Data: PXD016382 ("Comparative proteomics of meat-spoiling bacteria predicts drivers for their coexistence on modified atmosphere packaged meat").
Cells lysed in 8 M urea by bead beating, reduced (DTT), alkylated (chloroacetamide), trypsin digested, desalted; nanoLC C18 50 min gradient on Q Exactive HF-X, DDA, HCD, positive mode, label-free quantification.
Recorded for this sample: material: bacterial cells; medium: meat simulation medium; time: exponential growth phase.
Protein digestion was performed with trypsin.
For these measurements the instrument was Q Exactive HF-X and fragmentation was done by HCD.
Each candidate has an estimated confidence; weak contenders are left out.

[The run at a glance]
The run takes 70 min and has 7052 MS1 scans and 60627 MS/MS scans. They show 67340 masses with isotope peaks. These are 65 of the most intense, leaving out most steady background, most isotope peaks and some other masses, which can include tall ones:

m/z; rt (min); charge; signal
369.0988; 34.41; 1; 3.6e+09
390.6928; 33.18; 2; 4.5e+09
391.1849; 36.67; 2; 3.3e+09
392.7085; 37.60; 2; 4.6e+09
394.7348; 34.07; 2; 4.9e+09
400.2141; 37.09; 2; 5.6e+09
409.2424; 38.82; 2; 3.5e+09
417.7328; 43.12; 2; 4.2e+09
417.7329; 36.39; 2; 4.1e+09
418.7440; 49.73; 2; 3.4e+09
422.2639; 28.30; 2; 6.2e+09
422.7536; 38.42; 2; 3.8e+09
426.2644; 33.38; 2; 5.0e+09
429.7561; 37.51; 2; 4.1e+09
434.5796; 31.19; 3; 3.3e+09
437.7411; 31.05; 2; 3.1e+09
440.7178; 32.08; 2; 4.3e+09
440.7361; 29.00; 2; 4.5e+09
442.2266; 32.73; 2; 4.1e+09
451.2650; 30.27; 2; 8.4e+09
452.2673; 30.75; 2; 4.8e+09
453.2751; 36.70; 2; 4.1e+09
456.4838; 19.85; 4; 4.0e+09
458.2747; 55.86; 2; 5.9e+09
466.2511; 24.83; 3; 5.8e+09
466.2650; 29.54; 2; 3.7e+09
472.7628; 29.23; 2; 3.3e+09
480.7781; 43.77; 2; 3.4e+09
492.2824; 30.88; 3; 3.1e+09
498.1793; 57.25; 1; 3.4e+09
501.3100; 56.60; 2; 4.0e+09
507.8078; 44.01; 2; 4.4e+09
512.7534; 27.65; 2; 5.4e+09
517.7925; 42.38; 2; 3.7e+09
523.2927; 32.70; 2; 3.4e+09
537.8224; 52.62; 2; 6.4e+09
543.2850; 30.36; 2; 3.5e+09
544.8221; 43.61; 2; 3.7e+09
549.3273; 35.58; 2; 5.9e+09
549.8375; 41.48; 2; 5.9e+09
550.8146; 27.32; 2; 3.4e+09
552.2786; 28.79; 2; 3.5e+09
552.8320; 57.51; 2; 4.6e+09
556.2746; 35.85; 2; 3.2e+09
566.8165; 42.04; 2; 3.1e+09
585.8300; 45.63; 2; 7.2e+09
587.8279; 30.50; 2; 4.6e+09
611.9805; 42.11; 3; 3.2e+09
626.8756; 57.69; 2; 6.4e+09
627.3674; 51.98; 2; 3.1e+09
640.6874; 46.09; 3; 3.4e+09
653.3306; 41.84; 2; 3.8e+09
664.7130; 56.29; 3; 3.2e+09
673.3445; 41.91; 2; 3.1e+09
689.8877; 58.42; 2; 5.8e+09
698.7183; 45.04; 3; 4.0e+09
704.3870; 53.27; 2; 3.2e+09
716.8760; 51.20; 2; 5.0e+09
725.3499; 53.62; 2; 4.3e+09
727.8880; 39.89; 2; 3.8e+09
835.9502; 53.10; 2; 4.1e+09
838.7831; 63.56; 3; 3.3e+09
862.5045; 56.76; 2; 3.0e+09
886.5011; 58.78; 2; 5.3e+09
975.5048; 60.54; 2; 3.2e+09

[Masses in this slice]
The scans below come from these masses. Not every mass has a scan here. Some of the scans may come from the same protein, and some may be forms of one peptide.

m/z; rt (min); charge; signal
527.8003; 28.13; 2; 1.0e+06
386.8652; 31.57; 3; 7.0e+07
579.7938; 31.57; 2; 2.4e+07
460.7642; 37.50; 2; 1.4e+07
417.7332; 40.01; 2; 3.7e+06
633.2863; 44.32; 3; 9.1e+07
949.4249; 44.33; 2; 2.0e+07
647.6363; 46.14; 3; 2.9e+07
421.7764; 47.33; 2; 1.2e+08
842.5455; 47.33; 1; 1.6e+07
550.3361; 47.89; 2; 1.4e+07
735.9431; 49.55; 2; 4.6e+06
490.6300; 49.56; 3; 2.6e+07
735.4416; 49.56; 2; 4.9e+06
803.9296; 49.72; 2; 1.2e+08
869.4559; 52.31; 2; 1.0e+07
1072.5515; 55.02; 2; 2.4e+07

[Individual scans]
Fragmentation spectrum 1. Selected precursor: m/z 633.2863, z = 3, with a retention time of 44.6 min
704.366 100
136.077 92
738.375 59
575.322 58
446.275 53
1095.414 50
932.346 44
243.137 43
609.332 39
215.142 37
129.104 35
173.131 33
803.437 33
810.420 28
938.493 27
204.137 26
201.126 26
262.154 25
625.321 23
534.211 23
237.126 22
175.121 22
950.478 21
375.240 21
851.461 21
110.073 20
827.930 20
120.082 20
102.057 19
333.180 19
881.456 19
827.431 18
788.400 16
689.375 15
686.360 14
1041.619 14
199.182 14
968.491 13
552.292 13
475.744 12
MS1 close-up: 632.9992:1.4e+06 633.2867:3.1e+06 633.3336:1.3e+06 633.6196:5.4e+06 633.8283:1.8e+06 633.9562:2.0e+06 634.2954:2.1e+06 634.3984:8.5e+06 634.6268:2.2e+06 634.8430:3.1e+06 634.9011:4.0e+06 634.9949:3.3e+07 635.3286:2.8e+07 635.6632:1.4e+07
First choice: TYDNHDDAYVEEALSR
Estimated probability: 99%
Source protein: NAD-dependent succinate-semialdehyde dehydrogenase (KIJ07_03395, A0ABS7V272)
Annotated peaks:
- y1, 175.121
- y2, 262.154
- y3, 375.240
- y4, 446.275
- y5, 575.322
- y6, 704.366
- y7, 803.437
- b8, 932.346
- b9, 1095.414
- y6-H2O, 686.360
- a2, 237.126
- LS-CO internal, 173.131
- LS internal, 201.126
- imm. E, 102.057
- imm. H, 110.073
- imm. Y, 136.077

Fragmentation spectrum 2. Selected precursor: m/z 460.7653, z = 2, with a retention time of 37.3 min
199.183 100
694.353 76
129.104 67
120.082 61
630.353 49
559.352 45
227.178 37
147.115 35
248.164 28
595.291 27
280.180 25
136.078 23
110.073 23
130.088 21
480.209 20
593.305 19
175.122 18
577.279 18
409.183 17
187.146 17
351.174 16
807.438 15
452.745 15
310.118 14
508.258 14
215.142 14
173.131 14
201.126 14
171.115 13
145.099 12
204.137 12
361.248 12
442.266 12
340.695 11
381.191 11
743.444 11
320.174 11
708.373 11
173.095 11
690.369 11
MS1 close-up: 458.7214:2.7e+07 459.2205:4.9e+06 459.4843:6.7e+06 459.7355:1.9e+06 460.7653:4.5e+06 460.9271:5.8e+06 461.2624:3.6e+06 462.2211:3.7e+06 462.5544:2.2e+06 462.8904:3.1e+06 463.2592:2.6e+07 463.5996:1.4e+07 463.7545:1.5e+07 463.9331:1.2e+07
First choice: ILTIEM(+15.99)GK
Estimated probability: 99%
Source protein: NAD-dependent succinate-semialdehyde dehydrogenase (KIJ07_03395, A0ABS7V272)
Annotated peaks:
- y1, 147.115
- y2, 204.137
- y3, 351.174
- y5, 593.305
- y6, 694.353
- y7, 807.438
- b2, 227.178
- y1-H2O, 129.104
- y1-NH3, 130.088
- y6-CH4SO, 630.353
- y7-CH4SO, 743.444
- a2, 199.183
Probable second peptide in the scan: VGDHVSINPTITK (3+, m/z 460.93): y2 248.164, y3 361.248, b5 508.258, y5 559.352, b6 595.291, b7 708.373

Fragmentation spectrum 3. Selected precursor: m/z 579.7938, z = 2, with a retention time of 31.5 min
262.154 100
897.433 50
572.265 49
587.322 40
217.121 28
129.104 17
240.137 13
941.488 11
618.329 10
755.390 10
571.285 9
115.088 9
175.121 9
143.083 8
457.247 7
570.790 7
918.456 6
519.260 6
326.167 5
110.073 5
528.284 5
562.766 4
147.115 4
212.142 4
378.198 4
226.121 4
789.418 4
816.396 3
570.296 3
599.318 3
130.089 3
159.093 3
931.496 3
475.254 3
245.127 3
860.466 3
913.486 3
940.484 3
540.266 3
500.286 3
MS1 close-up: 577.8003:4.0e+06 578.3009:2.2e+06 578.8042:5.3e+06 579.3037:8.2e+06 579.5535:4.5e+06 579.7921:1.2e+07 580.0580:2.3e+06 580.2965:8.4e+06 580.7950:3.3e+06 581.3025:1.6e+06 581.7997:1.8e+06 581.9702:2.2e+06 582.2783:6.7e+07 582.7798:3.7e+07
First choice: WRNDPIDSR
Estimated probability: 99%
Source protein: NAD-dependent succinate-semialdehyde dehydrogenase (KIJ07_03395, A0ABS7V272)
Annotated peaks:
- y1, 175.121
- y2, 262.154
- y5, 587.322
- y7, 816.396
- b4, 572.265
- b7, 897.433
- y2-NH3, 245.127
- y5-NH3, 570.296
- b2-NH3, 326.167
- precursor-H2O(2+), 570.790
- precursor-NH3(2+), 571.285
- imm. W, 159.093

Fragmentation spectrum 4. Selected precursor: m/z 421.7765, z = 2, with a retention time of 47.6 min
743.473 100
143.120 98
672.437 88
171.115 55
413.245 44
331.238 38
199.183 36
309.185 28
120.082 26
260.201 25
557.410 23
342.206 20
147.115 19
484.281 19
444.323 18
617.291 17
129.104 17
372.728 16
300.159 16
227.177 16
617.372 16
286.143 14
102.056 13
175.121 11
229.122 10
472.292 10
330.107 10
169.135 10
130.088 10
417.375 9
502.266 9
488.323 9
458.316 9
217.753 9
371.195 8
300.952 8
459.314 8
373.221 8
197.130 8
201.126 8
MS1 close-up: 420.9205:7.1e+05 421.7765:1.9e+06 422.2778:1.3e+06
First choice: VADLIALK
Estimated probability: 99%
Source protein: NAD-dependent succinate-semialdehyde dehydrogenase (KIJ07_03395, A0ABS7V272)
Annotated peaks:
- y1, 147.115
- y2, 260.201
- y3, 331.238
- y4, 444.323
- y5, 557.410
- y6, 672.437
- y7, 743.473
- b2, 171.115
- b3, 286.143
- y1-H2O, 129.104
- y1-NH3, 130.088
- a2, 143.120
- LI-CO internal, 199.183
- DL-CO internal, 201.126
- LI internal, 227.177
- DL internal, 229.122
- ADL internal, 300.159
- DLI internal, 342.206
- ADLI internal, 413.245

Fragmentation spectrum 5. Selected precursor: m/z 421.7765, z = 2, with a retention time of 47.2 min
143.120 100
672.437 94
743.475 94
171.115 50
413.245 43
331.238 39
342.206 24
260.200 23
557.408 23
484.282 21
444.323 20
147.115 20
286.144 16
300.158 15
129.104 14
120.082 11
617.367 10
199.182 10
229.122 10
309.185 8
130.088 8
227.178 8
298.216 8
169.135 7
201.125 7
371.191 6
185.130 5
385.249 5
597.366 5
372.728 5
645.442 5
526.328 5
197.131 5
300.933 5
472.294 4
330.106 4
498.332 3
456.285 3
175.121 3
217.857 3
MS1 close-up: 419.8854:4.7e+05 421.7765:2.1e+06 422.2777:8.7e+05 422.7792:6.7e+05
The same precursor as scan 4 and at about the same time. The peaks in common include that scan's b3, y1, y2, y3, y4, y5, y6 and y7.
First choice: VADLIALK
Estimated probability: 99%
Source protein: NAD-dependent succinate-semialdehyde dehydrogenase (KIJ07_03395, A0ABS7V272)
Annotated peaks:
- y1, 147.115
- y2, 260.200
- y3, 331.238
- y4, 444.323
- y5, 557.408
- y6, 672.437
- y7, 743.475
- b2, 171.115
- b3, 286.144
- y1-H2O, 129.104
- y1-NH3, 130.088
- a2, 143.120
- IA internal, 185.130
- LI-CO internal, 199.182
- DL-CO internal, 201.125
- LI internal, 227.178
- DL internal, 229.122
- LIA internal, 298.216
- ADL internal, 300.158
- DLI internal, 342.206
- ADLI internal, 413.245

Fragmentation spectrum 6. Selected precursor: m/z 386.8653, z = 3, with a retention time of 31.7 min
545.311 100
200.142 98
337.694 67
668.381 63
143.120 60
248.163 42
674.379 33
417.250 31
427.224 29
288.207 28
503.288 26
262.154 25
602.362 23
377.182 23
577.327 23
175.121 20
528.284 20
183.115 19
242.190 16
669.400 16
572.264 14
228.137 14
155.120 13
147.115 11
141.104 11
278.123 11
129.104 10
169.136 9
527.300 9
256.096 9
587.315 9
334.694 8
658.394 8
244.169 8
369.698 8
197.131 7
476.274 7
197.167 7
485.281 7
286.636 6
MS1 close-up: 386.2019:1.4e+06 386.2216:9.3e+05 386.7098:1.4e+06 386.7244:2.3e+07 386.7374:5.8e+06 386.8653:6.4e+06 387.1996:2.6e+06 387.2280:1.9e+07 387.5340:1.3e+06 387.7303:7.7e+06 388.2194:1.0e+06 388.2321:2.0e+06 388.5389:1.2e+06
The same neutral mass as scan 3, at another charge and at about the same time. The peaks in common include that scan's b4, y1 and y2.
First choice: WRNDPIDSR
Estimated probability: 90%
Source protein: NAD-dependent succinate-semialdehyde dehydrogenase (KIJ07_03395, A0ABS7V272)
Annotated peaks:
- y1, 175.121
- y2, 262.154
- y3, 377.182
- b4, 572.264
- b4(2+), 286.636
- b4-NH3(2+), 278.123

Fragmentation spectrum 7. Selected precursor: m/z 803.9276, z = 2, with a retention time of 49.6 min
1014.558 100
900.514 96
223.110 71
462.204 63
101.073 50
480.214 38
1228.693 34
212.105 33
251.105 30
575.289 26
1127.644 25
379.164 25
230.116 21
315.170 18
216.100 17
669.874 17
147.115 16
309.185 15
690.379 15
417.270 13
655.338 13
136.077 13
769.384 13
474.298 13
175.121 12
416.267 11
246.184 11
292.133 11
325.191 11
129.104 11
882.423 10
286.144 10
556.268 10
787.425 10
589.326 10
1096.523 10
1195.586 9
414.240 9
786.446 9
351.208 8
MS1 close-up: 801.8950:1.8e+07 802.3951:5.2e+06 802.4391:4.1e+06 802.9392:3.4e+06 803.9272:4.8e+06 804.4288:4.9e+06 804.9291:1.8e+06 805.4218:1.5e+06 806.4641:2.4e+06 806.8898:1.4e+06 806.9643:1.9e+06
First choice: SYQTINPLTDEVVK
Estimated probability: 99%
Source protein: NAD-dependent succinate-semialdehyde dehydrogenase (KIJ07_03395, A0ABS7V272)
Annotated peaks:
- y1, 147.115
- y2, 246.184
- y4, 474.298
- y5, 589.326
- y6, 690.379
- y8, 900.514
- y9, 1014.558
- y10, 1127.644
- y11, 1228.693
- b2, 251.105
- b3, 379.164
- b4, 480.214
- y1-H2O, 129.104
- y12-H2O(2+), 669.874
- b4-H2O, 462.204
- b5-H2O, 575.289
- a2, 223.110
- NP internal, 212.105
- QT internal, 230.116
- YQ internal, 292.133
- INP internal, 325.191
- PLTDE internal, 556.268
- PLTDEV internal, 655.338
- imm. Q, 101.073
- imm. Y, 136.077

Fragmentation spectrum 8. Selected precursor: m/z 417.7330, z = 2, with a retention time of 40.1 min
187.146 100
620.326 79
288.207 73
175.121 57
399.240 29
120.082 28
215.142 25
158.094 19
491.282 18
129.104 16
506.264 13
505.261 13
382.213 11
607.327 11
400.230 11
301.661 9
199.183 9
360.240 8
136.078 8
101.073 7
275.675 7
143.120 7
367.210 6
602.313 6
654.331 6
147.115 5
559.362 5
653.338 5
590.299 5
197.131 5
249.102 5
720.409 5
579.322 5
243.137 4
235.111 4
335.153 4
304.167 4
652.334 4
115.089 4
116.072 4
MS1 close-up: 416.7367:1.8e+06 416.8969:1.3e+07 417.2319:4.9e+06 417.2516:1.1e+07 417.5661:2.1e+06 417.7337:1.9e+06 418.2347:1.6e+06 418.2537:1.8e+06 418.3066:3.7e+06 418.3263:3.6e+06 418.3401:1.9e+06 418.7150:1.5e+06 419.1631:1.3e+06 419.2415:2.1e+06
First choice: TIEMGKR
Estimated probability: 99%
Source protein: NAD-dependent succinate-semialdehyde dehydrogenase (KIJ07_03395, A0ABS7V272)
Annotated peaks:
- y1, 175.121
- y3, 360.240
- y4, 491.282
- y5, 620.326
- y6(2+), 367.210
- b2, 215.142
- y1-NH3, 158.094
- y5-H2O, 602.313
- y5-H2O(2+), 301.661
- b2-H2O, 197.131
- a2, 187.146
- IE internal, 243.137

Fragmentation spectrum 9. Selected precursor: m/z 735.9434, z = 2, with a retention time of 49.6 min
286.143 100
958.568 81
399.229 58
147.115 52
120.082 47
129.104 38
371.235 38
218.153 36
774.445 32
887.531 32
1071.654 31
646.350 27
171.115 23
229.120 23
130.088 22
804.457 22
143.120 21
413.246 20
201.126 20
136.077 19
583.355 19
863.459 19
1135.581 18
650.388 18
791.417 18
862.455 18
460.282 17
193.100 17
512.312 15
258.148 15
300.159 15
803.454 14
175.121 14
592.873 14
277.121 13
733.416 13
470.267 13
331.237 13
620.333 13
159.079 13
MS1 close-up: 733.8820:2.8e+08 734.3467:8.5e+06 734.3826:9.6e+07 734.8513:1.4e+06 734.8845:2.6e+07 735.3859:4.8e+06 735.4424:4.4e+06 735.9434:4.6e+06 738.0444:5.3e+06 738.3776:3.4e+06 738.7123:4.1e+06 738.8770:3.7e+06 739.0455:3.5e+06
First choice: VADLIALKADELAK isolated at M+1
Estimated probability: 99%
Source protein: NAD-dependent succinate-semialdehyde dehydrogenase (KIJ07_03395, A0ABS7V272)
Annotated peaks:
- y1, 147.115
- y2, 218.153
- y3, 331.237
- y4, 460.282
- y6, 646.350
- y7, 774.445
- y8, 887.531
- y9, 958.568
- y10, 1071.654
- y11(2+), 592.873
- y12(2+), 650.388
- b2, 171.115
- b3, 286.143
- b4, 399.229
- b5, 512.312
- b6, 583.355
- y1-H2O, 129.104
- y1-NH3, 130.088
- y2-NH3, 201.126
- a2, 143.120
- a3, 258.148
- a4, 371.235
- DL internal, 229.120
- ADL internal, 300.159
- ADLI internal, 413.246

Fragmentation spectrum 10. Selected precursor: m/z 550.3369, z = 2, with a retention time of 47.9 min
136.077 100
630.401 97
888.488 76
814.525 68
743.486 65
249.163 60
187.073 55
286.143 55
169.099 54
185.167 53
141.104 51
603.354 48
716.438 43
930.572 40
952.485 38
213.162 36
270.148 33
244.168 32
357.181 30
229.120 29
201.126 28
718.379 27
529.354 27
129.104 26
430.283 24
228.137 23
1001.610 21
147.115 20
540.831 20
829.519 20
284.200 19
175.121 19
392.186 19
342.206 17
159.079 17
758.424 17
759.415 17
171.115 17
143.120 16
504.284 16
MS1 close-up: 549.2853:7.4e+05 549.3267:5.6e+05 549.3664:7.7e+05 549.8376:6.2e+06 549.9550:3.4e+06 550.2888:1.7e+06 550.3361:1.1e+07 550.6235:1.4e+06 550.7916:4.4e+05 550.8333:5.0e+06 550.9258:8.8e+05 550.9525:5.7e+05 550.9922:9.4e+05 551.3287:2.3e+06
First choice: GEVAITVAIAR
Estimated probability: 99%
Source protein: NAD-dependent succinate-semialdehyde dehydrogenase (KIJ07_03395, A0ABS7V272)
Annotated peaks:
- y1, 175.121
- y4, 430.283
- y5, 529.354
- y6, 630.401
- y7, 743.486
- y8, 814.525
- b2, 187.073
- b3, 286.143
- b4, 357.181
- a2, 159.079
Probable second peptide in the scan: IVAVDLSEVR (2+, m/z 550.82): b2 213.162, b3 284.200, y5 603.354, y6 718.379, y8 888.488

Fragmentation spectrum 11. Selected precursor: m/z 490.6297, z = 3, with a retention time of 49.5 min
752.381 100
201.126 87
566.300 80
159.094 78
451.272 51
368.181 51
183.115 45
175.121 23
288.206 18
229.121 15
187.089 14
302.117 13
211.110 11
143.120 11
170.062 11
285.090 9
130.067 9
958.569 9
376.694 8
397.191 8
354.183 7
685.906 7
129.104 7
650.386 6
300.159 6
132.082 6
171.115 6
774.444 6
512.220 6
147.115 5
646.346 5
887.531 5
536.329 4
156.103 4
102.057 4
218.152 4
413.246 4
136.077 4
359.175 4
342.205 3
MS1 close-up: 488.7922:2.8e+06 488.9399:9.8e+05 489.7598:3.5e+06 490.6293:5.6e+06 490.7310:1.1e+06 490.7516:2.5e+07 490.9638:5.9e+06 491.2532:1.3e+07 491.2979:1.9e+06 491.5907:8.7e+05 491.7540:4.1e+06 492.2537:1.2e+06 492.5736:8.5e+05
Against scan 4, the neutral mass is about 627.33 Da heavier. Recurring here: that scan's b2 and y1. Shifted by that mass: that scan's y2 to 887.531 (y8 here), y3 to 958.569 (y9 here).
First choice: VADLIALKADELAK
Estimated probability: 99%
Source protein: NAD-dependent succinate-semialdehyde dehydrogenase (KIJ07_03395, A0ABS7V272)
Annotated peaks:
- y1, 147.115
- y2, 218.152
- y6, 646.346
- y7, 774.444
- y8, 887.531
- y9, 958.569
- y10(2+), 536.329
- y12(2+), 650.386
- y13(2+), 685.906
- b2, 171.115
- y1-H2O, 129.104
- y2-NH3, 201.126
- a2, 143.120
- ADL internal, 300.159
- DLI internal, 342.205
- ADLI internal, 413.246
- imm. E, 102.057

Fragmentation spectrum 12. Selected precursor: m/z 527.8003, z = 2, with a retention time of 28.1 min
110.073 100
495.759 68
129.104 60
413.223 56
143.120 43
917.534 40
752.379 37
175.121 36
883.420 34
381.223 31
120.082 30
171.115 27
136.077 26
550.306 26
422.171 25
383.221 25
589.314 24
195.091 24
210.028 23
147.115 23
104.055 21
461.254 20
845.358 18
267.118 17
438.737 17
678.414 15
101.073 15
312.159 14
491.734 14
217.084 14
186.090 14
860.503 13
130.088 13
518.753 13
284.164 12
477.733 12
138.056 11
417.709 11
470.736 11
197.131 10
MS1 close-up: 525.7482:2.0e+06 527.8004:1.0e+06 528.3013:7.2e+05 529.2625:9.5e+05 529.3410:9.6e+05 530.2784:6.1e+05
First choice: HGAEFLKPR
Estimated probability: 90%
Source protein: NAD-dependent succinate-semialdehyde dehydrogenase (KIJ07_03395, A0ABS7V272)
Annotated peaks:
- y1, 175.121
- y7, 860.503
- y8, 917.534
- b2, 195.091
- imm. H, 110.073
- imm. F, 120.082

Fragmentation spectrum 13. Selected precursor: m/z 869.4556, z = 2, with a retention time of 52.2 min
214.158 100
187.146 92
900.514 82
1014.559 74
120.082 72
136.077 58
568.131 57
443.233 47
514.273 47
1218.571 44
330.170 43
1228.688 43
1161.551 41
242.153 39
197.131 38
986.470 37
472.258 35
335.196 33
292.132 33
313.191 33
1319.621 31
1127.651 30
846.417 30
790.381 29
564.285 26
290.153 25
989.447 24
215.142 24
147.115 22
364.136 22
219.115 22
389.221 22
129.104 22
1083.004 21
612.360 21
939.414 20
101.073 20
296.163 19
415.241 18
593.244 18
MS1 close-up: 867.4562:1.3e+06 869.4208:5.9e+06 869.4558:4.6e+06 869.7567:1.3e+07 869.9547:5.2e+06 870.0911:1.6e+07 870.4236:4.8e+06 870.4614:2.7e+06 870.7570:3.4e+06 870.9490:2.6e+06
Compared with scan 7, the neutral mass is about 131.06 Da heavier. Recurring here: scan 7's y1, y8, y9, y10 and y11.
First choice: MSYQTINPLTDEVVK
Estimated probability: 90%
Source protein: NAD-dependent succinate-semialdehyde dehydrogenase (KIJ07_03395, A0ABS7V272)
Annotated peaks:
- y1, 147.115
- y8, 900.514
- y9, 1014.559
- y10, 1127.651
- y11, 1228.688
- y1-H2O, 129.104
- b3-H2O, 364.136
- b5-H2O, 593.244
- LTD internal, 330.170
- imm. Q, 101.073
- imm. Y, 136.077
Probable second peptide in the scan: QIAFAVVGDGEAETGPSMTSWHSTK (3+, m/z 869.42): b2 242.153, b3 313.191, y3 335.196, y4 472.258, y7 846.417, y10 1161.551, y11 1218.571, y12 1319.621

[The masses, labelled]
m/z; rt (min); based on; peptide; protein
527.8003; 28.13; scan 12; HGAEFLKPR; NAD-dependent succinate-semialdehyde dehydrogenase (A0ABS7V272)
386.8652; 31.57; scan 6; WRNDPIDSR; NAD-dependent succinate-semialdehyde dehydrogenase (A0ABS7V272)
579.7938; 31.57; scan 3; WRNDPIDSR; NAD-dependent succinate-semialdehyde dehydrogenase (A0ABS7V272)
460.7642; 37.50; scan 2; ILTIEM(+15.99)GK; NAD-dependent succinate-semialdehyde dehydrogenase (A0ABS7V272)
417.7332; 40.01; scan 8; TIEMGKR; NAD-dependent succinate-semialdehyde dehydrogenase (A0ABS7V272)
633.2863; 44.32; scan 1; TYDNHDDAYVEEALSR; NAD-dependent succinate-semialdehyde dehydrogenase (A0ABS7V272)
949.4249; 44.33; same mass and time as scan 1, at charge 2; TYDNHDDAYVEEALSR; NAD-dependent succinate-semialdehyde dehydrogenase (A0ABS7V272)
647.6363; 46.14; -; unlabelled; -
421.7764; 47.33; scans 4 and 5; VADLIALK; NAD-dependent succinate-semialdehyde dehydrogenase (A0ABS7V272)
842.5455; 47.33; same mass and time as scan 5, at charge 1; VADLIALK; NAD-dependent succinate-semialdehyde dehydrogenase (A0ABS7V272)
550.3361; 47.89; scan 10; GEVAITVAIAR; NAD-dependent succinate-semialdehyde dehydrogenase (A0ABS7V272)
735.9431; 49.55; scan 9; VADLIALKADELAK isolated at M+1; NAD-dependent succinate-semialdehyde dehydrogenase (A0ABS7V272)
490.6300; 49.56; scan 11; VADLIALKADELAK; NAD-dependent succinate-semialdehyde dehydrogenase (A0ABS7V272)
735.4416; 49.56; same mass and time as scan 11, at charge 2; VADLIALKADELAK; NAD-dependent succinate-semialdehyde dehydrogenase (A0ABS7V272)
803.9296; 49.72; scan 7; SYQTINPLTDEVVK; NAD-dependent succinate-semialdehyde dehydrogenase (A0ABS7V272)
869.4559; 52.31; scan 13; MSYQTINPLTDEVVK; NAD-dependent succinate-semialdehyde dehydrogenase (A0ABS7V272)
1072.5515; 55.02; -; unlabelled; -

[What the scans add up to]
- Scans 1, 2, 3, 4, 5, 6, 7, 8, 9, 10, 11, 12 and 13: 10 peptides of NAD-dependent succinate-semialdehyde dehydrogenase (KIJ07_03395, A0ABS7V272). These scans cover residues 1-31, 39-47, 54-76, 82-92 and 97-105 of its 468 residues.